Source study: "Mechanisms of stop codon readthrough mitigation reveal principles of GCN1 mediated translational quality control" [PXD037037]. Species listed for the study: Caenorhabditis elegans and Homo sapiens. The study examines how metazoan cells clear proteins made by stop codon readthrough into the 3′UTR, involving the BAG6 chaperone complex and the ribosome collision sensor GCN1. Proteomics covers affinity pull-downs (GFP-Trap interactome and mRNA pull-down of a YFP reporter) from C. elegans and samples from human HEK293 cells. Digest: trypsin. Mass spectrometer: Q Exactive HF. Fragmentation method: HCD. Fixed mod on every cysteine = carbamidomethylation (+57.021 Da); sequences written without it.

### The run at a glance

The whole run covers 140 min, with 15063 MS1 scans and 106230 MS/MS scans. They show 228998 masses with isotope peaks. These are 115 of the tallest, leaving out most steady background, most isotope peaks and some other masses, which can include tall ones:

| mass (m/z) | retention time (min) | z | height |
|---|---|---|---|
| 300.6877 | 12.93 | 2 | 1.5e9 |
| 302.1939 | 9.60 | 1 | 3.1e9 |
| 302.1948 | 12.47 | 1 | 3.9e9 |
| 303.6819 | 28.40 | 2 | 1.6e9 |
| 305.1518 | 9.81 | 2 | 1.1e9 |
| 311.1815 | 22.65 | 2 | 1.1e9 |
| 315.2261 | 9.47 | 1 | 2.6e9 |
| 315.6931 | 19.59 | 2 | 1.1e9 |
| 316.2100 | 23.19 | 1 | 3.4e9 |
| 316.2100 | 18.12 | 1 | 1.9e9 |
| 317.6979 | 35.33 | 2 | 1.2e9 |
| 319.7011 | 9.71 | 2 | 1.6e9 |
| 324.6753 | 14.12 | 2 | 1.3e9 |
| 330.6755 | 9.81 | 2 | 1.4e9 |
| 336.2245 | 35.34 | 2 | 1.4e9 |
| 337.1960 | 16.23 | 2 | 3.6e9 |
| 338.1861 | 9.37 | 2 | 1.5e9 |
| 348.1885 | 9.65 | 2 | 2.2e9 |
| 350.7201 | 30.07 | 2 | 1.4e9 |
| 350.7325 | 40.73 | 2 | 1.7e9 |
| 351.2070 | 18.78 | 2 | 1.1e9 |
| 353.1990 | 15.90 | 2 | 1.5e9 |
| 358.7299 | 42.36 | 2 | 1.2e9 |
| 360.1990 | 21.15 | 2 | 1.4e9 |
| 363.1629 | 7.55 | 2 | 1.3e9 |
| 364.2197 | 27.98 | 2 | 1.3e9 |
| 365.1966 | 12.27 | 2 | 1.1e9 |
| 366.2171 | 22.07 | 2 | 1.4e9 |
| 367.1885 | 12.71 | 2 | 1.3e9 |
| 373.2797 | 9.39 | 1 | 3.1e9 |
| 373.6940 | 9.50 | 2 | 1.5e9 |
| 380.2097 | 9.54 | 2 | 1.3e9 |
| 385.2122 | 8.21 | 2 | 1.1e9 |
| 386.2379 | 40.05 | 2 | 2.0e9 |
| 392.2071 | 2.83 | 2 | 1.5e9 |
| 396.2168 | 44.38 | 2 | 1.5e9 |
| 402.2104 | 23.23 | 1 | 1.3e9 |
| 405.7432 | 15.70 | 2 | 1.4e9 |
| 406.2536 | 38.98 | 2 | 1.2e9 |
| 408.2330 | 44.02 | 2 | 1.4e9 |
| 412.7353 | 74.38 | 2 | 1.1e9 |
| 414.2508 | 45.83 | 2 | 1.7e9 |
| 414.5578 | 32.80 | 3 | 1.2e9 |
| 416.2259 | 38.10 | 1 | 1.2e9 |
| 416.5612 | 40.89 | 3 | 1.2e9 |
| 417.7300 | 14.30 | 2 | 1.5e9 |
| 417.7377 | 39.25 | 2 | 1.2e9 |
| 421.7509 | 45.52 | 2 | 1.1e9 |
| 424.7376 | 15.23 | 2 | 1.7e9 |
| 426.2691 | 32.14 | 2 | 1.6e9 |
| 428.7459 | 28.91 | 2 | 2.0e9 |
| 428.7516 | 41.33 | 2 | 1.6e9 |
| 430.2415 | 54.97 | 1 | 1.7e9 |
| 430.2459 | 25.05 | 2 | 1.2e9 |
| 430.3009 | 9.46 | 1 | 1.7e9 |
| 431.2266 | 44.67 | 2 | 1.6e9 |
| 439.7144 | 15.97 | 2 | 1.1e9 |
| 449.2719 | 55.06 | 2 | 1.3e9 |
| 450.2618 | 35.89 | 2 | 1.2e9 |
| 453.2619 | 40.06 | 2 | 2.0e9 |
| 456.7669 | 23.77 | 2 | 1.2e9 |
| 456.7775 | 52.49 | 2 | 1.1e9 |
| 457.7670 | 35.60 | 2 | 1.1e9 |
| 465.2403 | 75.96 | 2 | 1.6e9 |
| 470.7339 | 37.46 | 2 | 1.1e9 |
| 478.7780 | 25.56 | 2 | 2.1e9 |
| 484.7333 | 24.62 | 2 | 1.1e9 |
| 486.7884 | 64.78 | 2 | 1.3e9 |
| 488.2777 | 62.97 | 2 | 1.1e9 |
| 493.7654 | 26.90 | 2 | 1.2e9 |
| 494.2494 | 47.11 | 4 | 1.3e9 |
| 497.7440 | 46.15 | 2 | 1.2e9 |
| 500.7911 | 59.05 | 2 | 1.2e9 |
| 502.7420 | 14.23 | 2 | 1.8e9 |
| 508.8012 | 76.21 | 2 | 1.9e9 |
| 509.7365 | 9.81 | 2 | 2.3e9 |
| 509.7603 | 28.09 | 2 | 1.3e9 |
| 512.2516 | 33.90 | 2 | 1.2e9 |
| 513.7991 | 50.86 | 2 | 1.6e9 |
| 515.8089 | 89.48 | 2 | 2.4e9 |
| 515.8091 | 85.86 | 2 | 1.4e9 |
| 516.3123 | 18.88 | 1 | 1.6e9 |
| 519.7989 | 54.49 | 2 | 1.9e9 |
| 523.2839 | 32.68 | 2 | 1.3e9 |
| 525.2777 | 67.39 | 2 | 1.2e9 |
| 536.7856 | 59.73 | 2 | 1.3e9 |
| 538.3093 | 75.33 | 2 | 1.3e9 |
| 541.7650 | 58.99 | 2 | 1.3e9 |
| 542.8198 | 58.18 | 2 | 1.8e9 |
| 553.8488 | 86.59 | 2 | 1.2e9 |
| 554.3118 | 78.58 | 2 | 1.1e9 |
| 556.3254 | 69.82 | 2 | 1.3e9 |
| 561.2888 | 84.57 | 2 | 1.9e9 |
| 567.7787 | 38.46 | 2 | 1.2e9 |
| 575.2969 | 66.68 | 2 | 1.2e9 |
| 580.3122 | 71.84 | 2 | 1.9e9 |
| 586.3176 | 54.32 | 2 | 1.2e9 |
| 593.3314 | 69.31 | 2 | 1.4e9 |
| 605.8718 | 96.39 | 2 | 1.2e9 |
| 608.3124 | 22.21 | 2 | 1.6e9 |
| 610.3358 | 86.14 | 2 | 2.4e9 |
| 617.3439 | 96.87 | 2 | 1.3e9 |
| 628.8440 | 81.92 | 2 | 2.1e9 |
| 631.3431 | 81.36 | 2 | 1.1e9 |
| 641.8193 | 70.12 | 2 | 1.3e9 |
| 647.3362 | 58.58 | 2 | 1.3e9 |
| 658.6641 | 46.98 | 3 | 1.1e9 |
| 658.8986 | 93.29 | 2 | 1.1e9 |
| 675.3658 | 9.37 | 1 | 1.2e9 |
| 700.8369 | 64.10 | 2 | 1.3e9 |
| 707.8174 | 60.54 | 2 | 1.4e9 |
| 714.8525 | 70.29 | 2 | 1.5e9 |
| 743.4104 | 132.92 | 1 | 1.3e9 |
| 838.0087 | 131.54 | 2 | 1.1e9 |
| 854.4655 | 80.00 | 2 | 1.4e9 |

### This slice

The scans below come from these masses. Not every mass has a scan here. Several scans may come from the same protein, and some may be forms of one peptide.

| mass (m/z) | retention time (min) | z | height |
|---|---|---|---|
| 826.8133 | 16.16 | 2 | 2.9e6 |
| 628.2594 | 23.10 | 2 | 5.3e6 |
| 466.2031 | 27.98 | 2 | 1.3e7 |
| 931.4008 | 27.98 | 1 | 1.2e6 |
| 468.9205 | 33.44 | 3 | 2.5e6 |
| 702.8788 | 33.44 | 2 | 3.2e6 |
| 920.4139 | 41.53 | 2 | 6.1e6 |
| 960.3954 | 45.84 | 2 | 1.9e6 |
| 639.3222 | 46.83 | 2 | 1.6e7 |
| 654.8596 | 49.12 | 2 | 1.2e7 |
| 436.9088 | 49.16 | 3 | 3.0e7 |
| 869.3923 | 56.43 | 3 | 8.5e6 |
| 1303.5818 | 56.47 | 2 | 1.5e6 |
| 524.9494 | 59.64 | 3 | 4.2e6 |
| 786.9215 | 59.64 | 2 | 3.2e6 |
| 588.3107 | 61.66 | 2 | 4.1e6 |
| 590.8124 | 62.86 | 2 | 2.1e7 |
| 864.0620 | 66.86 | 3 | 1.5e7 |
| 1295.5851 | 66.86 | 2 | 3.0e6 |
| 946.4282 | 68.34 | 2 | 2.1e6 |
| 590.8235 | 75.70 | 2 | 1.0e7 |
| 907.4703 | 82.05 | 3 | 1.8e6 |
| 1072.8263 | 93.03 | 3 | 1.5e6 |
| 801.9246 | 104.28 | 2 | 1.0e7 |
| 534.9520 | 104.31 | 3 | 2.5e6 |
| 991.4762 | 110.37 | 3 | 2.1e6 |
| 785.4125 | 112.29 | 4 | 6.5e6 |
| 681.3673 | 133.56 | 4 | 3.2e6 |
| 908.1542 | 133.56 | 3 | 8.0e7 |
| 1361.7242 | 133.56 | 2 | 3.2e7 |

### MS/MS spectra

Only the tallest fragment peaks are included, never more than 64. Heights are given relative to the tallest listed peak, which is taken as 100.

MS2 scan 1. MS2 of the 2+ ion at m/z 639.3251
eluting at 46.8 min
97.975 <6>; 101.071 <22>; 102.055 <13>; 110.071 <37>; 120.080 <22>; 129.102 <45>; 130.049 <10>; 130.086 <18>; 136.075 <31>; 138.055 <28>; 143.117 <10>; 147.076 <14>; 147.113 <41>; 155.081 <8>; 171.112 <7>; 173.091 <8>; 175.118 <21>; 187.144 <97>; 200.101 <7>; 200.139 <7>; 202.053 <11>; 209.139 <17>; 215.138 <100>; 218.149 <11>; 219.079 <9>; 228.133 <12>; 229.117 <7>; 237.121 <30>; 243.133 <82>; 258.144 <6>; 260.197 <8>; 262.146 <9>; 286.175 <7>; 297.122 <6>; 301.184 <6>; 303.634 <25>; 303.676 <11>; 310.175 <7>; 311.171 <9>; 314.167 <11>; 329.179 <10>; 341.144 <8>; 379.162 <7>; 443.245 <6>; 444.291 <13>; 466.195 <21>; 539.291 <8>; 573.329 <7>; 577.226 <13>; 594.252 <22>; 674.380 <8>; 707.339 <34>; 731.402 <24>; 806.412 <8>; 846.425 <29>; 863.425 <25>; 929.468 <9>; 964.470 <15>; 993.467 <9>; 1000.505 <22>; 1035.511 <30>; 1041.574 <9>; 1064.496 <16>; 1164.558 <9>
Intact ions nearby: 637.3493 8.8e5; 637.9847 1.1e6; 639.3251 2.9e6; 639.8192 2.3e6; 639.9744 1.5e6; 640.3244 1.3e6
Annotation: none
Potential peptides: none found

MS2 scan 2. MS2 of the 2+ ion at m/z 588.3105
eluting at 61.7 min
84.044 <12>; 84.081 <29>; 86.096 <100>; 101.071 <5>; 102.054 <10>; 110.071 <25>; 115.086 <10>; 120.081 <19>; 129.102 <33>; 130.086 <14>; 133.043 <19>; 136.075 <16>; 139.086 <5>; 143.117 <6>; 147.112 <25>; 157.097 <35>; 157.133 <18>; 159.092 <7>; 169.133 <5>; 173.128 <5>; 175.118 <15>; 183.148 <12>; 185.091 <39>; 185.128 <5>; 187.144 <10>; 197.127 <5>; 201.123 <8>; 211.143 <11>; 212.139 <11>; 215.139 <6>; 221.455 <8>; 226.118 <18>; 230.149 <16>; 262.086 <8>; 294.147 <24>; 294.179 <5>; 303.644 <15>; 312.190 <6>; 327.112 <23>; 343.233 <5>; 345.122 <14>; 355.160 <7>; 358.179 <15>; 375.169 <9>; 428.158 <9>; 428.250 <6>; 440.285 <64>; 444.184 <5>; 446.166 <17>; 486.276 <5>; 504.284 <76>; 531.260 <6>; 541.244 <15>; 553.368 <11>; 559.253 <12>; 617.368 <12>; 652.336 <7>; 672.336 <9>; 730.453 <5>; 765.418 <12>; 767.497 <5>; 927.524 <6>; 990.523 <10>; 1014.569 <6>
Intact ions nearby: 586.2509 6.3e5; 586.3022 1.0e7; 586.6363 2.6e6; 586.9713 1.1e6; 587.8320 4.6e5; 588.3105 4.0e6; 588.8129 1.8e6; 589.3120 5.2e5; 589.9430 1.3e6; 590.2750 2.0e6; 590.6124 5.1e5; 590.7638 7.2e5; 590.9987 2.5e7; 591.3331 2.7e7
Annotation: [(147.11, "y1 +K"), (294.15, "y2 +M[Oxidation]"), (504.28, "y4 +PL"), (617.37, "y5 +I"), (730.45, "y6 +I"), (185.09, "b2 +PS"), (345.12, "b3 +C"), (446.17, "b4 +T"), (559.25, "b5 +I"), (672.34, "b6 +I"), (129.10, "y1-H2O"), (130.09, "y1-NH3"), (230.15, "y2-CH4SO"), (343.23, "y3-CH4SO"), (440.29, "y4-CH4SO"), (486.28, "y4-H2O"), (553.37, "y5-CH4SO"), (767.50, "y7-CH4SO"), (1014.57, "y9-CH4SO"), (327.11, "b3-H2O"), (428.16, "b4-H2O"), (541.24, "b5-H2O"), (157.10, "a2"), (531.26, "a5"), (183.15, "internal IP-CO"), (187.14, "internal TI-CO"), (197.13, "internal TI-H2O"), (211.14, "internal IP"), (215.14, "internal TI"), (262.09, "internal CT"), (358.18, "internal PLM[Oxidation]"), (375.17, "internal CTI"), (84.08, "imm K-NH3"), (86.10, "imm L/I"), (133.04, "imm C(cam)")]
Potential peptides: {"PSCTIIPLM[Oxidation]K": 0.99}
Protein: Fatty acid synthase (FASN, P49327, Homo sapiens)

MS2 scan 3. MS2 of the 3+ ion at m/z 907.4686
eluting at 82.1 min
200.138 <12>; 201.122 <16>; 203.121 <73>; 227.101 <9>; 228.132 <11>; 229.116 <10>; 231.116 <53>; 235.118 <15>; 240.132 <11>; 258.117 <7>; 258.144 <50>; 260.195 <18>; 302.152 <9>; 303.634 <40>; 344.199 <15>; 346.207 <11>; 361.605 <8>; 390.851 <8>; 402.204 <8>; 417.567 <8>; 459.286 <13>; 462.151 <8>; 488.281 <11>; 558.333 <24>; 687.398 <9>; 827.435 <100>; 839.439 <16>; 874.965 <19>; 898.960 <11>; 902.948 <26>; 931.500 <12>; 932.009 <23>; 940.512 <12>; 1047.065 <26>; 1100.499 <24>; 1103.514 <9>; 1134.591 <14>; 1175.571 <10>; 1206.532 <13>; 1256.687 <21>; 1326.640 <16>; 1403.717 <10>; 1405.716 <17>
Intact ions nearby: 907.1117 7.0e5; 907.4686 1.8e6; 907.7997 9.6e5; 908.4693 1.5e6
Annotation: none
Potential peptides: none found

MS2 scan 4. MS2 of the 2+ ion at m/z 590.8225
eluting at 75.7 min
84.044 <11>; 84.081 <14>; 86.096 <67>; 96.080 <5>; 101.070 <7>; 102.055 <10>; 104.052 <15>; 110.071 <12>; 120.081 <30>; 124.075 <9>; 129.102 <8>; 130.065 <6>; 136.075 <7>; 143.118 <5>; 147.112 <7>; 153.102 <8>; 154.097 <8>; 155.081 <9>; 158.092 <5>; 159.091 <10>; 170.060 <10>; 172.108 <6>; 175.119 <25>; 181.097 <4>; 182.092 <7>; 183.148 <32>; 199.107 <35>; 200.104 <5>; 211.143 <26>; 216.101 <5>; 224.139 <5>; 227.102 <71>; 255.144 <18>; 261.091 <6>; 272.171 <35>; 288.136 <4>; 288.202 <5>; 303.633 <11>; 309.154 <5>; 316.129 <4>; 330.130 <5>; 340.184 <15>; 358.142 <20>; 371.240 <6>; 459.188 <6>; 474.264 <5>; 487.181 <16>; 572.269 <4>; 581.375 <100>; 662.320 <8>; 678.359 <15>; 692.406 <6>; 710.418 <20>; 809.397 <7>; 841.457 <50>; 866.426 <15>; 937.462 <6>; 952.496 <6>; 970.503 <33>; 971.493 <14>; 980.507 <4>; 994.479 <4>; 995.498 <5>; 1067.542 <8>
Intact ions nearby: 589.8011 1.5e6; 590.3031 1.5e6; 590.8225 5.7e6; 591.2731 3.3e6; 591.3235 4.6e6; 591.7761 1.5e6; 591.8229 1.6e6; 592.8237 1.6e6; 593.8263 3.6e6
Annotation: [(175.12, "y1 +R"), (272.17, "y2 +P"), (371.24, "y3 +V"), (581.38, "y5 +PL"), (710.42, "y6 +E"), (841.46, "y7 +M"), (970.50, "y8 +E"), (1067.54, "y9 +P"), (211.14, "b2 +LP"), (340.18, "b3 +E"), (158.09, "y1-NH3"), (255.14, "y2-NH3"), (692.41, "y6-H2O"), (952.50, "y8-H2O"), (183.15, "a2"), (199.11, "internal PE-CO"), (227.10, "internal PE"), (261.09, "internal EM"), (358.14, "internal PEM"), (487.18, "internal PEME"), (84.04, "imm E-H2O"), (86.10, "imm L/I"), (102.06, "imm E"), (104.05, "imm M")]
Potential peptides: {"LPEMEPLVPR": 0.99}
Protein: Pericentriolar material 1 protein (PCM1, Q15154, Homo sapiens)

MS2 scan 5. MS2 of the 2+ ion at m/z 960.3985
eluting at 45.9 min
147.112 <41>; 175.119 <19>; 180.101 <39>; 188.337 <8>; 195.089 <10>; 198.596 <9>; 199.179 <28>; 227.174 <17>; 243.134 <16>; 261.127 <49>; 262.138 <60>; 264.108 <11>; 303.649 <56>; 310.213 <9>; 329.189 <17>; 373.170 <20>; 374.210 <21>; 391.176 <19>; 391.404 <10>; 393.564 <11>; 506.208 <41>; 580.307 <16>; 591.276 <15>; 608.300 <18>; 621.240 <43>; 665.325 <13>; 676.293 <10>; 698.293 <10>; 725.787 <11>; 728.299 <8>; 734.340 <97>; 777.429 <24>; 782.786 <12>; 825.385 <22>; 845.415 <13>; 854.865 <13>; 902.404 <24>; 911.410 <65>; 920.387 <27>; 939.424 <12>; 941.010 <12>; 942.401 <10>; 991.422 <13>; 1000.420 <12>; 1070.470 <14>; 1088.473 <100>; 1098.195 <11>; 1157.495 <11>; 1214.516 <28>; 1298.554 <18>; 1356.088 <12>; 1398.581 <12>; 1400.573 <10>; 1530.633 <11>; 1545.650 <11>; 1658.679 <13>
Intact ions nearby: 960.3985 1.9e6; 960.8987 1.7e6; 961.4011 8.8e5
Annotation: [(147.11, "y1 +K"), (262.14, "y2 +D"), (391.18, "y3 +E"), (506.21, "y4 +D"), (621.24, "y5 +D"), (920.39, "y8 +GEI"), (991.42, "y9 +A"), (1088.47, "y10 +P"), (782.79, "y14²⁺"), (227.17, "b2 +IL"), (608.30, "b5 +EDH"), (665.33, "b6 +G"), (1000.42, "b9 +S[Phospho]PA"), (1658.68, "b15"), (373.17, "y3-H2O"), (1070.47, "y10-H2O"), (1157.50, "y11-H3PO4"), (1214.52, "y12-H3PO4"), (676.29, "y13-H3PO4²⁺"), (854.87, "y16-H3PO4²⁺"), (734.34, "b7-H3PO4"), (199.18, "a2"), (580.31, "a5"), (911.41, "precursor-H3PO4²⁺"), (195.09, "internal HG"), (243.13, "internal LE")]
Potential peptides: {"ILEDHGS[Phospho]PAGEIDDEDK": 0.99}
Protein: Pericentriolar material 1 protein (PCM1, Q15154, Homo sapiens)

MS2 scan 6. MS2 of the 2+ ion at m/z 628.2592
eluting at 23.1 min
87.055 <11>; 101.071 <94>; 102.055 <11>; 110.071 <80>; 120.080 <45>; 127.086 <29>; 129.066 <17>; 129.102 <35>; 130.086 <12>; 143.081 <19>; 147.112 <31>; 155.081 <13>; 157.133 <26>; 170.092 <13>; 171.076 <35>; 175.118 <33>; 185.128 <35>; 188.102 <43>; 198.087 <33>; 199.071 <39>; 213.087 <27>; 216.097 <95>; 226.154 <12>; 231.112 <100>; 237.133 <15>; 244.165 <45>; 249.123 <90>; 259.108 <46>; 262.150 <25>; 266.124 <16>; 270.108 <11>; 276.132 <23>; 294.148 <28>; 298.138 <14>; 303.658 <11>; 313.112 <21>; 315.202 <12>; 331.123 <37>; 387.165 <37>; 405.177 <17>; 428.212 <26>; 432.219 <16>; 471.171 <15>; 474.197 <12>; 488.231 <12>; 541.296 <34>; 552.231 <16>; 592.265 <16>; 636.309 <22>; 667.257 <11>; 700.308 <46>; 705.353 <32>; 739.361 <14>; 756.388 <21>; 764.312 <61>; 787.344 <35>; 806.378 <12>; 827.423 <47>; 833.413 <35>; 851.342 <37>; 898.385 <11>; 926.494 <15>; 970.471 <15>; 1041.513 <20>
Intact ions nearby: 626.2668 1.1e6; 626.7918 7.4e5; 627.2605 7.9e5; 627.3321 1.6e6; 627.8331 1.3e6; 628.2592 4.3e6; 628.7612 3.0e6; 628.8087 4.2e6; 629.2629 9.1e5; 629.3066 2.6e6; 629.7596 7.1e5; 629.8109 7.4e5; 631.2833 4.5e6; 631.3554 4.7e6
Annotation: [(147.11, "y1 +K"), (294.15, "y2 +M[Oxidation]"), (552.23, "y4 +EE"), (667.26, "y5 +D"), (764.31, "y6 +P"), (851.34, "y7 +S"), (405.18, "b3 +EFQ"), (129.10, "y1-H2O"), (130.09, "y1-NH3"), (488.23, "y4-CH4SO"), (700.31, "y6-CH4SO"), (787.34, "y7-CH4SO"), (259.11, "b2-H2O"), (387.17, "b3-H2O"), (474.20, "b4-H2O"), (102.06, "a1"), (249.12, "a2"), (471.17, "internal PDEE"), (101.07, "imm Q"), (120.08, "imm F")]
Potential peptides: {"EFQSPDEEM[Oxidation]K": 0.99}
Protein: Splicing factor 3B subunit 1 (SF3B1, O75533, Homo sapiens)
Another precursor seems to contribute: NTDVAQSPEAPK [z=2] - b2 216.10, y2 244.17, y3 315.20, b3 331.12, y5 541.30, y7 756.39, y8 827.42, y9 926.49, y10 1041.51

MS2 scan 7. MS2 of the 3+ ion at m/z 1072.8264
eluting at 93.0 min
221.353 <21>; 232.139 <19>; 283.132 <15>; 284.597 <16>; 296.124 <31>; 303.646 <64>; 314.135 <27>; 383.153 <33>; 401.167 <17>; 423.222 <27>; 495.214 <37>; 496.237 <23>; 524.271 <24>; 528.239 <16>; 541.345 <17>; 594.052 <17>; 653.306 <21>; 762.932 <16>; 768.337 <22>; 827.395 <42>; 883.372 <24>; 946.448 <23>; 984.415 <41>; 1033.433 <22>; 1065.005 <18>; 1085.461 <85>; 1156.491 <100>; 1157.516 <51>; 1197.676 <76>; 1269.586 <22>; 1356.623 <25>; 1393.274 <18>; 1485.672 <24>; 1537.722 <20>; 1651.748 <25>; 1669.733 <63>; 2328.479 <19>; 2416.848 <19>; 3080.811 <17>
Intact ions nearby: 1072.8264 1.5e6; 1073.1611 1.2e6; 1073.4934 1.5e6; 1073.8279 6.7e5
Annotation: [(423.22, "y3 +FEK"), (524.27, "y4 +T"), (653.31, "y5 +E"), (768.34, "y6 +D"), (883.37, "y7 +D"), (984.42, "y8 +T"), (1085.46, "y9 +T"), (1156.49, "y10 +A"), (1269.59, "y11 +L"), (1356.62, "y12 +S"), (1485.67, "y13 +E"), (1669.73, "y15 +PS"), (1651.75, "y15-H2O"), (528.24, "b6-H2O"), (827.40, "b8-H2O"), (296.12, "internal PSE-H2O"), (314.14, "internal PSE"), (401.17, "internal PSES")]
Potential peptides: {"SVNSGTWIASNSELTPSESLATTDDETFEK": 0.90}
Protein: Pericentriolar material 1 protein (PCM1, Q15154, Homo sapiens)

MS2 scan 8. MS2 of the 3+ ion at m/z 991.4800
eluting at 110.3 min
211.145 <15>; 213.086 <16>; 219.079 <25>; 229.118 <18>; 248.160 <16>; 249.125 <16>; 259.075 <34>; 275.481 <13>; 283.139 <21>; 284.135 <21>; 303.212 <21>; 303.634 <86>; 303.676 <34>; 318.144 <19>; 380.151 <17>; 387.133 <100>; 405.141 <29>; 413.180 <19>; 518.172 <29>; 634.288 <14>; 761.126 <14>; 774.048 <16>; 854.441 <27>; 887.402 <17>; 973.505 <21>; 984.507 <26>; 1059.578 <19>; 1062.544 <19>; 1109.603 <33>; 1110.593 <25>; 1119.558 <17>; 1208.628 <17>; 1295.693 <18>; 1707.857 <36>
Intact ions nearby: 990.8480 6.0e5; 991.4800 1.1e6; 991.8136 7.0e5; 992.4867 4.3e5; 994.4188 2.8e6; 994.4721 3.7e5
Annotation: [(303.21, "y2 +RK"), (1109.60, "y10"), (1295.69, "y12 +SV"), (1707.86, "y15 +PWE"), (854.44, "y15²⁺"), (405.14, "b3 +EM[Oxidation]Q"), (213.09, "b2-CH4SO"), (259.08, "b2-H2O"), (387.13, "b3-H2O"), (518.17, "b4-H2O"), (413.18, "internal PWE")]
Potential peptides: {"EM[Oxidation]QMIDLQTGTPWESVTFTALGTDRK picked at isotope +1": 0.60, "another sequence or form": 0.40}
Protein: Mitochondrial chaperone BCS1 (BCS1L, Q9Y276, Homo sapiens), if the peptide is right

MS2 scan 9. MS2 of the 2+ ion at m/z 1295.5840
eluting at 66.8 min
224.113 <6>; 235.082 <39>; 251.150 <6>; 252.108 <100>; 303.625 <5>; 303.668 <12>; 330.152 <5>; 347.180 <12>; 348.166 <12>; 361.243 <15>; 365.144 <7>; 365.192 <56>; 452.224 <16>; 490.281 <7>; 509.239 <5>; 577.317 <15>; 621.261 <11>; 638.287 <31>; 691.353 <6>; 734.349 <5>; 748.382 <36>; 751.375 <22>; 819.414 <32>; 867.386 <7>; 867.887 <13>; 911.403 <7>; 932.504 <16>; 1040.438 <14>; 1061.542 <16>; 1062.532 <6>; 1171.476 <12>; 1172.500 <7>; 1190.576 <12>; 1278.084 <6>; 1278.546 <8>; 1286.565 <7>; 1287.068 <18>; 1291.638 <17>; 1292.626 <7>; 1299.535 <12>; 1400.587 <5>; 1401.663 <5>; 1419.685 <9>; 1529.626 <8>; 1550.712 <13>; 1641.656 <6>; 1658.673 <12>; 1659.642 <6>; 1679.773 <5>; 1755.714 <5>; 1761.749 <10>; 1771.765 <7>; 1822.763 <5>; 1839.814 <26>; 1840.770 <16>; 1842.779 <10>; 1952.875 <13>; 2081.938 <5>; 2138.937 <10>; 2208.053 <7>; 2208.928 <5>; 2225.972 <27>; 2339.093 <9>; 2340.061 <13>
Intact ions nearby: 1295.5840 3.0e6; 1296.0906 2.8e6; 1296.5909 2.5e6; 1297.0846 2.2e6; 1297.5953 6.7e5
Annotation: [(361.24, "y3 +TLK"), (490.28, "y4 +E"), (577.32, "y5 +S"), (691.35, "y6 +N"), (748.38, "y7 +G"), (819.41, "y8 +A"), (932.50, "y9 +L"), (1061.54, "y10 +E"), (1190.58, "y11 +E"), (1291.64, "y12 +T"), (1419.69, "y13 +Q"), (1550.71, "y14 +M"), (1679.77, "y15 +E"), (1839.81, "y16 +C"), (1952.88, "y17 +I"), (2081.94, "y18 +E"), (2138.94, "y19 +G"), (2225.97, "y20 +S"), (2339.09, "y21 +L"), (252.11, "b2 +NH"), (365.19, "b3 +L"), (452.22, "b4 +S"), (509.24, "b5 +G"), (638.29, "b6 +E"), (751.38, "b7 +I"), (911.40, "b8 +C"), (1040.44, "b9 +E"), (1171.48, "b10 +M"), (1299.54, "b11 +Q"), (1400.59, "b12 +T"), (1529.63, "b13 +E"), (1658.67, "b14 +E"), (1771.77, "b15 +L"), (1842.78, "b16 +A"), (1401.66, "y13-H2O"), (1822.76, "y16-NH3"), (2208.93, "y20-NH3"), (235.08, "b2-NH3"), (347.18, "b3-H2O"), (348.17, "b3-NH3"), (621.26, "b6-NH3"), (734.35, "b7-NH3"), (1641.66, "b14-NH3"), (224.11, "a2"), (1286.57, "precursor-H2O²⁺"), (1287.07, "precursor-NH3²⁺"), (251.15, "internal HL")]
Potential peptides: {"NHLSGEICEMQTEELAGNSETLK": 0.99}
Protein: Pericentriolar material 1 protein (PCM1, Q15154, Homo sapiens)

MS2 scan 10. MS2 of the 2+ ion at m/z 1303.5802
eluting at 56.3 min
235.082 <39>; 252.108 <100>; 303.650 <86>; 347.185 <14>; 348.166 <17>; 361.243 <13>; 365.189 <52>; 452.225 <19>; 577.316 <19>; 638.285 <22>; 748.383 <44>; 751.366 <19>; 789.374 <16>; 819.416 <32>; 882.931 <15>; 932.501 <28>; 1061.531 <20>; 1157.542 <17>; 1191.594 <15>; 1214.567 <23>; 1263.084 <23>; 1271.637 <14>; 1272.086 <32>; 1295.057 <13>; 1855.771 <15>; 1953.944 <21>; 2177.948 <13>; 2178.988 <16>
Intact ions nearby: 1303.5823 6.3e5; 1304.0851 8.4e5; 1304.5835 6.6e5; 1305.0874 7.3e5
Relative to scan 9, this peptide measures about 15.99 Da heavier. Shared peaks include that scan's b6, b7, y3, y5, y7, y8, y9 and y10. Shifted by that mass: scan 9's y16 to 1855.77.
Annotation: [(361.24, "y3 +TLK"), (577.32, "y5 +SE"), (748.38, "y7 +GN"), (819.42, "y8 +A"), (932.50, "y9 +L"), (1061.53, "y10 +E"), (1855.77, "y16"), (252.11, "b2 +NH"), (365.19, "b3 +L"), (452.23, "b4 +S"), (638.29, "b6 +GE"), (751.37, "b7 +I"), (235.08, "b2-NH3"), (347.19, "b3-H2O"), (348.17, "b3-NH3"), (1295.06, "precursor-NH3²⁺")]
Potential peptides: {"NHLSGEICEM[Oxidation]QTEELAGNSETLK": 0.99}
Protein: Pericentriolar material 1 protein (PCM1, Q15154, Homo sapiens)

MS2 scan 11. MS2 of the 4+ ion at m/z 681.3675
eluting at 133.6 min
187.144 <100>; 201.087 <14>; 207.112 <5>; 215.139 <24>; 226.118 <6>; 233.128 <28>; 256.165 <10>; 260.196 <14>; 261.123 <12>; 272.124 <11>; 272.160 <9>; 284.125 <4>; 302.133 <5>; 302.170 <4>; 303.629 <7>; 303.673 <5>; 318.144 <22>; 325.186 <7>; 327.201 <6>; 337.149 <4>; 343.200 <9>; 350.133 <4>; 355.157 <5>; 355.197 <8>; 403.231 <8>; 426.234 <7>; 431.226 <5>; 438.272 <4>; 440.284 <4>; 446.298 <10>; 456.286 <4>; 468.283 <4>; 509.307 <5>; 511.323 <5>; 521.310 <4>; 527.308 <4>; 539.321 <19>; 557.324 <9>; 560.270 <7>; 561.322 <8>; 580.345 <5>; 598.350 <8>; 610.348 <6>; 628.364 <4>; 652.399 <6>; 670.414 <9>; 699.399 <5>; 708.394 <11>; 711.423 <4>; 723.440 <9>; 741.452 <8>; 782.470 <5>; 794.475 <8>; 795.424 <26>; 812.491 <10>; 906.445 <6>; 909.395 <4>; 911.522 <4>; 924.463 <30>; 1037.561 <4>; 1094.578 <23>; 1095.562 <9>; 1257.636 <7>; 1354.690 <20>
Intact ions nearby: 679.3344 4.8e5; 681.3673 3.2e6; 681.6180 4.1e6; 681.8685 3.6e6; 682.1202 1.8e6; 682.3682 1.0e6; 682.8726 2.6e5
Annotation: [(260.20, "y2 +LK"), (446.30, "y4 +SV"), (561.32, "y5 +D"), (708.39, "y6 +F"), (795.42, "y7 +S"), (924.46, "y8 +E"), (1037.56, "y9 +I"), (1094.58, "y10 +G"), (1257.64, "y11 +Y"), (1354.69, "y12 +P"), (215.14, "b2 +TI"), (302.17, "b3 +S"), (557.32, "b6 +ALA"), (670.41, "b7 +I"), (741.45, "b8 +A"), (812.49, "b9 +A"), (272.16, "y5-H2O²⁺"), (906.45, "y8-H2O"), (355.20, "b4-H2O"), (468.28, "b5-H2O"), (539.32, "b6-H2O"), (652.40, "b7-H2O"), (723.44, "b8-H2O"), (794.48, "b9-H2O"), (187.14, "a2"), (201.09, "internal AE"), (233.13, "internal PY-CO"), (256.17, "internal ALA"), (261.12, "internal PY"), (272.12, "internal AEA"), (284.13, "internal DSV-H2O"), (302.13, "internal DSV"), (318.14, "internal PYG"), (327.20, "internal AIAA"), (343.20, "internal SALA"), (350.13, "internal SFD"), (431.23, "internal PYGI"), (560.27, "internal PYGIE")]
Potential peptides: {"TISALAIAALAEAATPYGIESFDSVLK": 0.99}
Protein: Splicing factor 3B subunit 1 (SF3B1, O75533, Homo sapiens)

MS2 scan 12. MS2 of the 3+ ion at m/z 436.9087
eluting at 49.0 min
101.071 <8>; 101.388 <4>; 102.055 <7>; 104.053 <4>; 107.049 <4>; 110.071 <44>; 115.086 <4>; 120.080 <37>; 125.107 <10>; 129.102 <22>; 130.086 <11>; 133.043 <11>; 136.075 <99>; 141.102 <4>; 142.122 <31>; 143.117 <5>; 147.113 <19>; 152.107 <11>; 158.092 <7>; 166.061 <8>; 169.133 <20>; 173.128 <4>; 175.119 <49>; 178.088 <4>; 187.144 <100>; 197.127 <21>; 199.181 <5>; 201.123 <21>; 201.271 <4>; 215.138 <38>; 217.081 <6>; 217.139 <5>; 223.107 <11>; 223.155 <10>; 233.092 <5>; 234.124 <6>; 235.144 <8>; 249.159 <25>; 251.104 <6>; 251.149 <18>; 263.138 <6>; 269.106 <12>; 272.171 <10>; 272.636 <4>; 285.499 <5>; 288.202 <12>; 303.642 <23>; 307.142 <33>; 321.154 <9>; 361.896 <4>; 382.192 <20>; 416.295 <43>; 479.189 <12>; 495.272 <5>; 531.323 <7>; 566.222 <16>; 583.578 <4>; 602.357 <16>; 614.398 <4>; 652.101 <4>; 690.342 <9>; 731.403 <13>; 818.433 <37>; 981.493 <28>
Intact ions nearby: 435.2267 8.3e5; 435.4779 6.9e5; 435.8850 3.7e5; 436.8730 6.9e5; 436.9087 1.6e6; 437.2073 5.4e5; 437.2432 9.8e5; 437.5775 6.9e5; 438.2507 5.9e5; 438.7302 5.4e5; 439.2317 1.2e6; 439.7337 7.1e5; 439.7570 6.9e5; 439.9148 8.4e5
Annotation: [(147.11, "y1 +K"), (416.30, "y3 +LR"), (531.32, "y4 +D"), (602.36, "y5 +A"), (731.40, "y6 +E"), (818.43, "y7 +S"), (981.49, "y8 +Y"), (215.14, "b2 +LT"), (129.10, "y1-H2O"), (130.09, "y1-NH3"), (197.13, "b2-H2O"), (187.14, "a2"), (217.08, "internal SE"), (223.11, "internal YS-CO"), (233.09, "internal YS-H2O"), (251.10, "internal YS"), (102.06, "imm E"), (136.08, "imm Y")]
Potential peptides: {"LTIYSEADLRK": 0.99}
Protein: Pericentriolar material 1 protein (PCM1, Q15154, Homo sapiens)

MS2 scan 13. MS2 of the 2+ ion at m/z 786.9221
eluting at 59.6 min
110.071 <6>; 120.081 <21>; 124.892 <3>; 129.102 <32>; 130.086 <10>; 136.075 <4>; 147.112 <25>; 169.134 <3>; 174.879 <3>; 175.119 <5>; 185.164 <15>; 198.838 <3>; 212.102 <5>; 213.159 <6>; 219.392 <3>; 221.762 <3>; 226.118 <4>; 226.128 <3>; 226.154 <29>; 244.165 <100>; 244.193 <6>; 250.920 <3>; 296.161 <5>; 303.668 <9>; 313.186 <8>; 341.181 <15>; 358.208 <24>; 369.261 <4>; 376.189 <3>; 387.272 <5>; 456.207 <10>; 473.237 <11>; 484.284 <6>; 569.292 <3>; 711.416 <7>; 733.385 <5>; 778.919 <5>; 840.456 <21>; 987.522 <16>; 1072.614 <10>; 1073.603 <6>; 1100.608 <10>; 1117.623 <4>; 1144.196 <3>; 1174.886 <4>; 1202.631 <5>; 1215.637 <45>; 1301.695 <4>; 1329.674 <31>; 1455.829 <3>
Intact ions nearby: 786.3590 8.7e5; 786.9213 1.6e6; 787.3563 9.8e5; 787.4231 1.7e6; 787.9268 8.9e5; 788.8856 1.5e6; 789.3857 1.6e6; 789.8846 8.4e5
Annotation: [(147.11, "y1 +K"), (244.17, "y2 +P"), (358.21, "y3 +N"), (473.24, "y4 +D"), (733.39, "y6 +FI"), (213.16, "b2 +IV"), (369.26, "b3 +R"), (484.28, "b4 +D"), (711.42, "b6 +VQ"), (840.46, "b7 +E"), (987.52, "b8 +F"), (1100.61, "b9 +I"), (1215.64, "b10 +D"), (1329.67, "b11 +N"), (129.10, "y1-H2O"), (130.09, "y1-NH3"), (226.15, "y2-H2O"), (341.18, "y3-NH3"), (456.21, "y4-NH3"), (569.29, "y5-NH3"), (185.16, "a2"), (1072.61, "a9"), (212.10, "internal NP"), (376.19, "internal FID"), (120.08, "imm F")]
Potential peptides: {"IVRDVQEFIDNPK": 0.99}
Protein: Mitochondrial chaperone BCS1 (BCS1L, Q9Y276, Homo sapiens)

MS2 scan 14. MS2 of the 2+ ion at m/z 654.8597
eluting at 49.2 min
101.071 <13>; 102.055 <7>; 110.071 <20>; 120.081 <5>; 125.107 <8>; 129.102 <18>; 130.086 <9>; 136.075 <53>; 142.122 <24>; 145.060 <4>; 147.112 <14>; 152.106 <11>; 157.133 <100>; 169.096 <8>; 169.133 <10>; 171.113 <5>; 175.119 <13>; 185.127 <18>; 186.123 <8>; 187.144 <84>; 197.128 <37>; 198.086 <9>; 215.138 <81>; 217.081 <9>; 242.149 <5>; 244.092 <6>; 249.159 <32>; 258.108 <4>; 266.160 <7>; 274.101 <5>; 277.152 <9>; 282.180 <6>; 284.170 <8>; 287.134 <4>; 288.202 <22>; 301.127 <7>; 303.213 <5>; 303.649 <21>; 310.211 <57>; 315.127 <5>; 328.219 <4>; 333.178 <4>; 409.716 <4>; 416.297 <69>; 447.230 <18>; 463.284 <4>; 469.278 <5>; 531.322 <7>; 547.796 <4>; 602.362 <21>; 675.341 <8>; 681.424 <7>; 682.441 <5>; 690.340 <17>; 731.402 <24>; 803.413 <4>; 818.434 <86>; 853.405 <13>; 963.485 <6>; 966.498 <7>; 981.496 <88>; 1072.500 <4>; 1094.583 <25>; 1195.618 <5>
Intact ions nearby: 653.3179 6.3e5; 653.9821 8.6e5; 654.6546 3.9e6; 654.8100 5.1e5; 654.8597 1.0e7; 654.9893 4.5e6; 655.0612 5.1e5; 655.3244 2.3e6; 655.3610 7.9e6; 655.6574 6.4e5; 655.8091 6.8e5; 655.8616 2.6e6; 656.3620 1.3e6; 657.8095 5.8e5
Same neutral mass as scan 12, at another charge and at about the same time. Recurring here: that scan's b2, y1, y3, y4, y5, y6, y7 and y8.
Annotation: [(147.11, "y1 +K"), (303.21, "y2 +R"), (416.30, "y3 +L"), (531.32, "y4 +D"), (602.36, "y5 +A"), (731.40, "y6 +E"), (818.43, "y7 +S"), (409.72, "y7²⁺"), (981.50, "y8 +Y"), (1094.58, "y9 +I"), (547.80, "y9²⁺"), (1195.62, "y10 +T"), (215.14, "b2 +LT"), (328.22, "b3 +I"), (129.10, "y1-H2O"), (130.09, "y1-NH3"), (963.49, "y8-H2O"), (197.13, "b2-H2O"), (310.21, "b3-H2O"), (187.14, "a2"), (217.08, "internal SE"), (249.16, "internal IY-CO"), (277.15, "internal IY"), (102.06, "imm E"), (136.08, "imm Y")]
Potential peptides: {"LTIYSEADLRK": 0.99}
Protein: Pericentriolar material 1 protein (PCM1, Q15154, Homo sapiens)

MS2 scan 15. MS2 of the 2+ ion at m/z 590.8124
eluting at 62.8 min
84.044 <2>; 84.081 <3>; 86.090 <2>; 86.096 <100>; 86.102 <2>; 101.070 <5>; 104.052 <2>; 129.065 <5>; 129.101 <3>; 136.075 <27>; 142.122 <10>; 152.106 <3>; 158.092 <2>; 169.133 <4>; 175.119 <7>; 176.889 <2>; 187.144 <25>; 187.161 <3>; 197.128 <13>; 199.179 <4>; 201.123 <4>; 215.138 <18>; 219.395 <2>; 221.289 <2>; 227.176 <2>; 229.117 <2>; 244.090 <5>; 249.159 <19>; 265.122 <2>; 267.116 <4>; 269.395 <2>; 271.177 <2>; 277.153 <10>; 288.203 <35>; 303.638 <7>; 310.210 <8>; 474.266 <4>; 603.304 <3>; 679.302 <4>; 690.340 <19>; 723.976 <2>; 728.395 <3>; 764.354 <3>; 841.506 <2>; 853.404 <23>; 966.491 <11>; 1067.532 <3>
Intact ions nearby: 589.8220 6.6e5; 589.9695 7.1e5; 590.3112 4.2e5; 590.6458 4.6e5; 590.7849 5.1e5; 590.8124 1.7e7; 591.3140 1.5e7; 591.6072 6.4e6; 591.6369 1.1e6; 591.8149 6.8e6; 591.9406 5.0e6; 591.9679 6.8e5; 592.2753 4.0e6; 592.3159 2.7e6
Against scan 12, the neutral mass is about 128.09 Da lighter. Shared peaks include that scan's b2. Shifted by that mass: scan 12's y3 to 288.20 (y2 here), y5 to 474.27 (y4 here), y6 to 603.30 (y5 here), y7 to 690.34 (y6 here), y8 to 853.40 (y7 here).
Annotation: [(175.12, "y1 +R"), (288.20, "y2 +L"), (474.27, "y4 +AD"), (603.30, "y5 +E"), (690.34, "y6 +S"), (853.40, "y7 +Y"), (966.49, "y8 +I"), (1067.53, "y9 +T"), (215.14, "b2 +LT"), (158.09, "y1-NH3"), (271.18, "y2-NH3"), (197.13, "b2-H2O"), (310.21, "b3-H2O"), (187.14, "a2"), (201.12, "internal DL-CO"), (229.12, "internal DL"), (249.16, "internal IY-CO"), (277.15, "internal IY"), (84.04, "imm E-H2O"), (86.10, "imm L/I"), (136.08, "imm Y")]
Potential peptides: {"LTIYSEADLR": 0.99}
Protein: Pericentriolar material 1 protein (PCM1, Q15154, Homo sapiens)

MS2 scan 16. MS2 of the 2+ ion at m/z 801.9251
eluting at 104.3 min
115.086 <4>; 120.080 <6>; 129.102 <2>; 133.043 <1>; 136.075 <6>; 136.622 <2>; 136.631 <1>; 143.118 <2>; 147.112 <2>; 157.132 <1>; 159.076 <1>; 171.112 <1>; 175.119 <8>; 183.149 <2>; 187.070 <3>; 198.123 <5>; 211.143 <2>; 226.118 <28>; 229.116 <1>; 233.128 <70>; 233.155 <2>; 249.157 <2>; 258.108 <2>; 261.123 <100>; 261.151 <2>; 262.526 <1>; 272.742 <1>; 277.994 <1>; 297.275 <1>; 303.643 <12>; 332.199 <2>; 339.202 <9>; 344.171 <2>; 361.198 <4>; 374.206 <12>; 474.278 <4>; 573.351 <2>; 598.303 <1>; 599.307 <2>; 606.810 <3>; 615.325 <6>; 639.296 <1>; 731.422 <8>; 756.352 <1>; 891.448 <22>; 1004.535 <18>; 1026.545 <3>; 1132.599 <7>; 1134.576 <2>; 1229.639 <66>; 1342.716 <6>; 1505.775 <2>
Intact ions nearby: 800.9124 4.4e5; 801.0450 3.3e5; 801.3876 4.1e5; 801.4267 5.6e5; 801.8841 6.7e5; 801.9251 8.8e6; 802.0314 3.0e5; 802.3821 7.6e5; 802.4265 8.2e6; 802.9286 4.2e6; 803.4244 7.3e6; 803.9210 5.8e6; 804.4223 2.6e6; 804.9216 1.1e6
Annotation: [(175.12, "y1 +R"), (361.20, "y2 +W"), (474.28, "y3 +L"), (573.35, "y4 +V"), (731.42, "y6 +GT"), (891.45, "y7 +C"), (1004.54, "y8 +I"), (1132.60, "y9 +Q"), (1229.64, "y10 +P"), (615.33, "y10²⁺"), (1342.72, "y11 +L"), (1505.78, "y12 +Y"), (261.12, "b2 +PY"), (374.21, "b3 +L"), (599.31, "b5 +PQ"), (344.17, "y2-NH3"), (606.81, "y10-NH3²⁺"), (233.13, "a2"), (159.08, "internal GT"), (183.15, "internal LP-CO"), (198.12, "internal PQ-CO"), (211.14, "internal LP"), (226.12, "internal PQ"), (339.20, "internal LPQ"), (133.04, "imm C(cam)"), (136.08, "imm Y")]
Potential peptides: {"PYLPQICGTVLWR": 0.99}
Protein: Splicing factor 3B subunit 1 (SF3B1, O75533, Homo sapiens)

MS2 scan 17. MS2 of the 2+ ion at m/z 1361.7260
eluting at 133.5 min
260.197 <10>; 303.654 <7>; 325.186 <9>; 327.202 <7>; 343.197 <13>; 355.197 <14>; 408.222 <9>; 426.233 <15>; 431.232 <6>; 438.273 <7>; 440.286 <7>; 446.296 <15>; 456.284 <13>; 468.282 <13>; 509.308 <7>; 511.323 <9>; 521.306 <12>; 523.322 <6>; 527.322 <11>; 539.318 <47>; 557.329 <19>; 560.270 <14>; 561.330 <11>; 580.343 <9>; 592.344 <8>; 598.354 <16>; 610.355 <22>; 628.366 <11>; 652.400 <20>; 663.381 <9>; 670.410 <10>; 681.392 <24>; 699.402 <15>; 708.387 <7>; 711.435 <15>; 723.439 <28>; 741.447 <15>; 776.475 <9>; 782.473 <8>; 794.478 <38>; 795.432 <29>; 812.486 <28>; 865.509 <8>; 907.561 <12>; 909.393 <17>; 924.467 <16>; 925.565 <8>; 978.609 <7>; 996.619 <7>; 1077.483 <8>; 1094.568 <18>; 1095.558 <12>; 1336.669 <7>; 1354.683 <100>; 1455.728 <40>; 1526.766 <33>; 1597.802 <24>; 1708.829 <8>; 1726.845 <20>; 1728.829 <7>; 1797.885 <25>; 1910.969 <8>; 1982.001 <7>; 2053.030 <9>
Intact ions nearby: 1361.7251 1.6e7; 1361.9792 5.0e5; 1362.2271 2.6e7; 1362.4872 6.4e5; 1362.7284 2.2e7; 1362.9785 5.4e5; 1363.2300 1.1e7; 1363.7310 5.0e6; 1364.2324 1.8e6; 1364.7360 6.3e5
Same neutral mass as scan 11, in a different charge state and at about the same time. Recurring here: scan 11's b8, b9, y2, y4, y6, y8, y10 and y12.
Annotation: [(260.20, "y2 +LK"), (446.30, "y4 +SV"), (708.39, "y6 +FD"), (924.47, "y8 +ES"), (1094.57, "y10 +GI"), (1354.68, "y12 +PY"), (1455.73, "y13 +T"), (1526.77, "y14 +A"), (1597.80, "y15 +A"), (1726.85, "y16 +E"), (1797.89, "y17 +A"), (1910.97, "y18 +L"), (1982.00, "y19 +A"), (2053.03, "y20 +A"), (557.33, "b6"), (670.41, "b7 +I"), (741.45, "b8 +A"), (812.49, "b9 +A"), (925.57, "b10 +L"), (1336.67, "y12-H2O"), (1708.83, "y16-H2O"), (355.20, "b4-H2O"), (468.28, "b5-H2O"), (539.32, "b6-H2O"), (652.40, "b7-H2O"), (723.44, "b8-H2O"), (794.48, "b9-H2O"), (907.56, "b10-H2O"), (327.20, "internal AIAA"), (343.20, "internal SALA"), (560.27, "internal PYGIE")]
Potential peptides: {"TISALAIAALAEAATPYGIESFDSVLK": 0.99}
Protein: Splicing factor 3B subunit 1 (SF3B1, O75533, Homo sapiens)

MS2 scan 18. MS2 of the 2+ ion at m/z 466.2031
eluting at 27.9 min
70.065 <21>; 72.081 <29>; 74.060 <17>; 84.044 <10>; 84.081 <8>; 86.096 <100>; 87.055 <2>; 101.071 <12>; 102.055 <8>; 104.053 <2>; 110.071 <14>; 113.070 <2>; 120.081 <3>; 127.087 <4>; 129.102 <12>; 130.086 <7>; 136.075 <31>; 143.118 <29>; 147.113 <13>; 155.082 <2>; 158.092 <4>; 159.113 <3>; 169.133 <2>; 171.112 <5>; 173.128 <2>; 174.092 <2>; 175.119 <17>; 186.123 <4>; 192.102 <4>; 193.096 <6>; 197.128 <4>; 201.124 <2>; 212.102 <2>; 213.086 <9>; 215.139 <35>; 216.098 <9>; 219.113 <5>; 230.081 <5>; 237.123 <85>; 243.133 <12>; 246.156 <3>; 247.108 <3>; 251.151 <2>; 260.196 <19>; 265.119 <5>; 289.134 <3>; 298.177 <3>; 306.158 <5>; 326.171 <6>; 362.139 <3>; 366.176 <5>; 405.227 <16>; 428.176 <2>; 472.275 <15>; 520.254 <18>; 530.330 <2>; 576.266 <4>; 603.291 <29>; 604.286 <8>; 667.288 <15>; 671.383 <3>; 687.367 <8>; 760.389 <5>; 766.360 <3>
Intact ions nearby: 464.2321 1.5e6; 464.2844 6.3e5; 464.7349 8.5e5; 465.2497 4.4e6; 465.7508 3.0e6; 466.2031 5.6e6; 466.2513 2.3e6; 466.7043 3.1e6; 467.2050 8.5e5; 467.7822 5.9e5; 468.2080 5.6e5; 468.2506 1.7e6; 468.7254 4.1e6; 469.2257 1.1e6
Annotation: [(175.12, "y1 +R"), (306.16, "y2 +M"), (405.23, "y3 +V"), (520.25, "y4 +D"), (667.29, "y5 +M[Oxidation]"), (265.12, "b2 +TY"), (158.09, "y1-NH3"), (289.13, "y2-NH3"), (603.29, "y5-CH4SO"), (247.11, "b2-H2O"), (74.06, "a1"), (237.12, "a2"), (362.14, "internal M[Oxidation]DV"), (72.08, "imm V"), (104.05, "imm M"), (136.08, "imm Y")]
Potential peptides: {"TYM[Oxidation]DVMR": 0.99}
Protein: Splicing factor 3B subunit 1 (SF3B1, O75533, Homo sapiens)

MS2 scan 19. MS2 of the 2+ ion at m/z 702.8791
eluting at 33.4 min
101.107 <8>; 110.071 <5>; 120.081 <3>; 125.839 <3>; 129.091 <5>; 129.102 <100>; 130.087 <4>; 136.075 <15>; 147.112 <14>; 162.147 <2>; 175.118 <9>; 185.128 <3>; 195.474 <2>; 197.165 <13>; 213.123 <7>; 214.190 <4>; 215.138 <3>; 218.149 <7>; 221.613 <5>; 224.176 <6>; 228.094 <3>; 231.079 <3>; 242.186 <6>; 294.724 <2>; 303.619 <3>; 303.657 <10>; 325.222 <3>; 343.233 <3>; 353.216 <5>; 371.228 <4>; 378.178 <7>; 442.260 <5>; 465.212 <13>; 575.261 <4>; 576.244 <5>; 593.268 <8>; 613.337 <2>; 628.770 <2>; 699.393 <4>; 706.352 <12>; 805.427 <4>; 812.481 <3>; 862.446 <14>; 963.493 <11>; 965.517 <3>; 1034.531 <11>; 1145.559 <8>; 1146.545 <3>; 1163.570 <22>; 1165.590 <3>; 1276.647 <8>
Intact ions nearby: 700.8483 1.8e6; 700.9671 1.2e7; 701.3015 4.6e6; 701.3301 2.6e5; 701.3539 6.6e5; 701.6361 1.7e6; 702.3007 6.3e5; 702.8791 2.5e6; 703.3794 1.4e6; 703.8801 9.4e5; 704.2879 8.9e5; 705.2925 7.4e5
Annotation: [(147.11, "y1 +K"), (218.15, "y2 +A"), (378.18, "y3 +C"), (465.21, "y4 +S"), (593.27, "y5 +Q"), (706.35, "y6 +I"), (805.43, "y7 +V"), (862.45, "y8 +G"), (963.49, "y9 +T"), (1034.53, "y10 +A"), (1163.57, "y11 +E"), (1276.65, "y12 +I"), (242.19, "b2 +KI"), (371.23, "b3 +E"), (442.26, "b4 +A"), (699.39, "b7 +TGV"), (812.48, "b8 +I"), (129.10, "y1-H2O"), (130.09, "y1-NH3"), (575.26, "y5-H2O"), (576.24, "y5-NH3"), (1145.56, "y11-H2O"), (1146.55, "y11-NH3"), (224.18, "b2-H2O"), (353.22, "b3-H2O"), (101.11, "a1"), (214.19, "a2"), (343.23, "a3")]
Potential peptides: {"KIEATGVIQSCAK": 0.99}
Protein: Pericentriolar material 1 protein (PCM1, Q15154, Homo sapiens)

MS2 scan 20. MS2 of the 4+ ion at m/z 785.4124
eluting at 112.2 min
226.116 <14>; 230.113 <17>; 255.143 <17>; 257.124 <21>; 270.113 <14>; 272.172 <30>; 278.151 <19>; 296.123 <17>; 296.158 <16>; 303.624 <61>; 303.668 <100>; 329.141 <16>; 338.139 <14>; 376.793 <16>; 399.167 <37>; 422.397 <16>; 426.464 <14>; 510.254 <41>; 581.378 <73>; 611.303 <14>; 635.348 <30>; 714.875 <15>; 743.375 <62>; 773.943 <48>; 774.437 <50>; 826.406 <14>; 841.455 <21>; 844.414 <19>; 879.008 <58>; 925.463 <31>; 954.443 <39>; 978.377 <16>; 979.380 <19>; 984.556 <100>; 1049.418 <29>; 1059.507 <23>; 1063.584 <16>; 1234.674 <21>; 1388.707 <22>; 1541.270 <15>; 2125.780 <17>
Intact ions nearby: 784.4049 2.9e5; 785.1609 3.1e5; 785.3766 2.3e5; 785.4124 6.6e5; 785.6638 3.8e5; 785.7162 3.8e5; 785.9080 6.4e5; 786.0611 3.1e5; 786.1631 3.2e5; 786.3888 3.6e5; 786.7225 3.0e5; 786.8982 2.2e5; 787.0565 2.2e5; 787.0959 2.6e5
Annotation: [(272.17, "y2 +PR"), (581.38, "y5 +PLV"), (841.46, "y7 +ME"), (773.94, "y13²⁺"), (879.01, "y15²⁺ +PL"), (984.56, "y17²⁺ +PN"), (611.30, "b6"), (255.14, "y2-NH3"), (296.12, "b3-H2O"), (278.15, "internal PPT-H2O"), (296.16, "internal PPT"), (510.25, "internal PPTVD")]
Potential peptides: {"ESPPTVDSTQQPNPLPLRLPEMEPLVPR picked at isotope +1": 0.90}
Protein: Pericentriolar material 1 protein (PCM1, Q15154, Homo sapiens)

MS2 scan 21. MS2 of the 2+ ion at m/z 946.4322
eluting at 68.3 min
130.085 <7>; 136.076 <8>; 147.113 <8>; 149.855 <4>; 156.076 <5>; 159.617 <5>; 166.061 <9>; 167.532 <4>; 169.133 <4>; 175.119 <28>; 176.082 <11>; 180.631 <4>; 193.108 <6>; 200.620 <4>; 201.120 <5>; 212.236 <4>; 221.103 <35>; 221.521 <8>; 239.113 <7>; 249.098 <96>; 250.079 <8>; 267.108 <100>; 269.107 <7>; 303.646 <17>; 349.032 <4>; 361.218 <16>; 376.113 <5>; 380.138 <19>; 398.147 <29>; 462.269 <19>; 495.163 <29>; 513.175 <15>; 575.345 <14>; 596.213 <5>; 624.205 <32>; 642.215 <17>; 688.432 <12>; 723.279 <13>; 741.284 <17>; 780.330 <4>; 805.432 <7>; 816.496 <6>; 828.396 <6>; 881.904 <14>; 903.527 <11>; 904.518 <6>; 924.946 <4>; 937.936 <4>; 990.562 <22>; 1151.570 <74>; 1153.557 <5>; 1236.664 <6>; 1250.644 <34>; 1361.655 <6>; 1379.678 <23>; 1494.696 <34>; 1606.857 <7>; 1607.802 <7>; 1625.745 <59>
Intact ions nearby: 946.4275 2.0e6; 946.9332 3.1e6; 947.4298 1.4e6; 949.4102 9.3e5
Annotation: [(175.12, "y1 +R"), (361.22, "y3 +SV"), (462.27, "y4 +T"), (575.35, "y5 +L"), (688.43, "y6 +L"), (1151.57, "y10"), (1250.64, "y11 +V"), (1379.68, "y12 +E"), (1494.70, "y13 +D"), (1625.75, "y14 +M"), (881.90, "y15²⁺ +H"), (267.11, "b2 +EH"), (398.15, "b3 +M"), (513.18, "b4 +D"), (642.22, "b5 +E"), (741.28, "b6 +V"), (1361.66, "y12-H2O"), (249.10, "b2-H2O"), (380.14, "b3-H2O"), (495.16, "b4-H2O"), (624.21, "b5-H2O"), (723.28, "b6-H2O"), (239.11, "a2"), (269.11, "internal HM"), (376.11, "internal MDE")]
Potential peptides: {"EHMDEVCSSQ[Deamidated]LLTSVR": 0.85, "another sequence or form": 0.15}
Protein: Pericentriolar material 1 protein (PCM1, Q15154, Homo sapiens)

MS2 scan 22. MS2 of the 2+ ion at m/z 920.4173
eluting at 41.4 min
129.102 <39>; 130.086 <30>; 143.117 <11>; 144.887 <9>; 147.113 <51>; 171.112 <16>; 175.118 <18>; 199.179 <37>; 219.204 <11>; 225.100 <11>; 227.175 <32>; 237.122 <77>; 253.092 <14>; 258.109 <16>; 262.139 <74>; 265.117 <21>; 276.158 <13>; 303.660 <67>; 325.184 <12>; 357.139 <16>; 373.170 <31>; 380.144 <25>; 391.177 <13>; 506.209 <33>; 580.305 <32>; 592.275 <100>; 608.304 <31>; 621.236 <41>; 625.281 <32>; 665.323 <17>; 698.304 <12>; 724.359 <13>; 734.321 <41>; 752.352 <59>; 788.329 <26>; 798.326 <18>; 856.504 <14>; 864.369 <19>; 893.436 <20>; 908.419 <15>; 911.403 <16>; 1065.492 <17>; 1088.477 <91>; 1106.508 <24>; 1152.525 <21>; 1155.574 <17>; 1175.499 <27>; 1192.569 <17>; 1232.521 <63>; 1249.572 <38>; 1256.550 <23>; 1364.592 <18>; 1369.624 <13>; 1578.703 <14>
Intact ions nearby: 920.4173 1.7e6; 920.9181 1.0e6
Against scan 5, this peptide measures about 79.96 Da lighter. The peaks in common include scan 5's b5, b6, y1, y2, y3, y4, y5 and y10. Moved by the same mass: that scan's b15 to 1578.70.
Annotation: [(147.11, "y1 +K"), (262.14, "y2 +D"), (391.18, "y3 +E"), (506.21, "y4 +D"), (621.24, "y5 +D"), (734.32, "y6 +I"), (1088.48, "y10"), (1175.50, "y11 +S"), (1232.52, "y12 +G"), (227.18, "b2 +IL"), (608.30, "b5 +EDH"), (665.32, "b6 +G"), (752.35, "b7 +S"), (1106.51, "b11"), (1578.70, "b15"), (129.10, "y1-H2O"), (130.09, "y1-NH3"), (373.17, "y3-H2O"), (798.33, "y15-H2O²⁺"), (199.18, "a2"), (580.31, "a5"), (724.36, "a7"), (911.40, "precursor-H2O²⁺"), (253.09, "internal DH"), (258.11, "internal AGE")]
Potential peptides: {"ILEDHGSPAGEIDDEDK": 0.99}
Protein: Pericentriolar material 1 protein (PCM1, Q15154, Homo sapiens)

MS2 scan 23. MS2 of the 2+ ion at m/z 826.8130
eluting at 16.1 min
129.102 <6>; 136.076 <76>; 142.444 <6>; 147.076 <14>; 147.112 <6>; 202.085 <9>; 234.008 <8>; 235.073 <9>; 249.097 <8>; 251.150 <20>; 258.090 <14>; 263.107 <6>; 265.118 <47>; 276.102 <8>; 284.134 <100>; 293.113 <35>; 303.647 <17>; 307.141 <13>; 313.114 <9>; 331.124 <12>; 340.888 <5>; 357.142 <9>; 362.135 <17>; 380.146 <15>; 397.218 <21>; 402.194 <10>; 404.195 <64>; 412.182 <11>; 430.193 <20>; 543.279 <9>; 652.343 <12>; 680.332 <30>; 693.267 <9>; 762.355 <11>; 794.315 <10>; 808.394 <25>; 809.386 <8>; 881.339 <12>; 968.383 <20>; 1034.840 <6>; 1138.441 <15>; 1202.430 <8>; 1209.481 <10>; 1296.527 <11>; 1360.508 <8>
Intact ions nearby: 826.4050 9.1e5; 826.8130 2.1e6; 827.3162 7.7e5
Annotation: [(147.11, "y1 +K"), (307.14, "y2 +C"), (404.20, "y3 +P"), (693.27, "y5 +CE"), (794.32, "y6 +T"), (881.34, "y7 +S"), (968.38, "y8 +S"), (1202.43, "y10 +SM[Oxidation]"), (1360.51, "y12 +SA"), (293.11, "b2 +YE"), (380.15, "b3 +S"), (129.10, "y1-H2O"), (1138.44, "y10-CH4SO"), (1209.48, "y11-CH4SO"), (362.14, "b3-H2O"), (265.12, "a2"), (235.07, "internal SM[Oxidation]"), (258.09, "internal PC"), (136.08, "imm Y")]
Potential peptides: {"YESASM[Oxidation]SSTCEPCK": 0.99}
Protein: Pericentriolar material 1 protein (PCM1, Q15154, Homo sapiens)

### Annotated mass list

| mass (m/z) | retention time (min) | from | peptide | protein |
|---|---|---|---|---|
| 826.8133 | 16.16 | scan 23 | YESASM[Oxidation]SSTCEPCK | PCM1 |
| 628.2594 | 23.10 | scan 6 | EFQSPDEEM[Oxidation]K | SF3B1 |
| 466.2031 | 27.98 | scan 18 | TYM[Oxidation]DVMR | SF3B1 |
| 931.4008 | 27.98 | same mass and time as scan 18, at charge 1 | TYM[Oxidation]DVMR | SF3B1 |
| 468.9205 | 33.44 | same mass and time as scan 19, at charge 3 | KIEATGVIQSCAK | PCM1 |
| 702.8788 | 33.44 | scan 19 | KIEATGVIQSCAK | PCM1 |
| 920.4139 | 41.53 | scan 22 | ILEDHGSPAGEIDDEDK | PCM1 |
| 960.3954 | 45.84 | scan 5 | ILEDHGS[Phospho]PAGEIDDEDK | PCM1 |
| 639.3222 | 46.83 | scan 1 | unlabelled | - |
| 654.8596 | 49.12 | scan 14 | LTIYSEADLRK | PCM1 |
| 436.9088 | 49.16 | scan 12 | LTIYSEADLRK | PCM1 |
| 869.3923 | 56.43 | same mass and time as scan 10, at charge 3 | NHLSGEICEM[Oxidation]QTEELAGNSETLK | PCM1 |
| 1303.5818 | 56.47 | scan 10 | NHLSGEICEM[Oxidation]QTEELAGNSETLK | PCM1 |
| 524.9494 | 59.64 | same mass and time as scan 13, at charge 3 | IVRDVQEFIDNPK | BCS1L |
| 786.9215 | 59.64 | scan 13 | IVRDVQEFIDNPK | BCS1L |
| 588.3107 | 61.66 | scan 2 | PSCTIIPLM[Oxidation]K | FASN |
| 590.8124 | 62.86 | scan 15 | LTIYSEADLR | PCM1 |
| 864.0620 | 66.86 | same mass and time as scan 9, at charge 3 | NHLSGEICEMQTEELAGNSETLK | PCM1 |
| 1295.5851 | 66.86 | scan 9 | NHLSGEICEMQTEELAGNSETLK | PCM1 |
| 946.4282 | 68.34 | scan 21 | EHMDEVCSSQ[Deamidated]LLTSVR | PCM1 |
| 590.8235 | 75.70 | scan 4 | LPEMEPLVPR | PCM1 |
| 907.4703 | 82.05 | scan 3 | unlabelled | - |
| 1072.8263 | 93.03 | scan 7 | SVNSGTWIASNSELTPSESLATTDDETFEK | PCM1 |
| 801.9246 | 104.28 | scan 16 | PYLPQICGTVLWR | SF3B1 |
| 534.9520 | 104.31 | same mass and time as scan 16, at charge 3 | PYLPQICGTVLWR | SF3B1 |
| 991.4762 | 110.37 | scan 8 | EM[Oxidation]QMIDLQTGTPWESVTFTALGTDRK picked at isotope +1 (uncertain) | BCS1L, if the peptide is right |
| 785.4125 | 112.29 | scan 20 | ESPPTVDSTQQPNPLPLRLPEMEPLVPR picked at isotope +1 | PCM1 |
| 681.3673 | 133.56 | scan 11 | TISALAIAALAEAATPYGIESFDSVLK | SF3B1 |
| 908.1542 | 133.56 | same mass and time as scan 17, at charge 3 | TISALAIAALAEAATPYGIESFDSVLK | SF3B1 |
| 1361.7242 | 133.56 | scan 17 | TISALAIAALAEAATPYGIESFDSVLK | SF3B1 |

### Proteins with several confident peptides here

- Scans 4, 5, 7, 9, 10, 12, 14, 15, 19, 20, 21, 22 and 23: 10 peptides of Pericentriolar material 1 protein (PCM1, Q15154, Homo sapiens). These scans cover residues 1316-1329, 1446-1475, 1610-1625, 1707-1719, 1724-1740, 1890-1917, 1973-1983 and 1992-2014 of its 2024 residues.
- Scans 6, 11, 16, 17 and 18: 4 peptides of Splicing factor 3B subunit 1 (SF3B1, O75533, Homo sapiens). These scans cover residues 151-157, 703-729, 776-785 and 927-939 of its 1304 residues.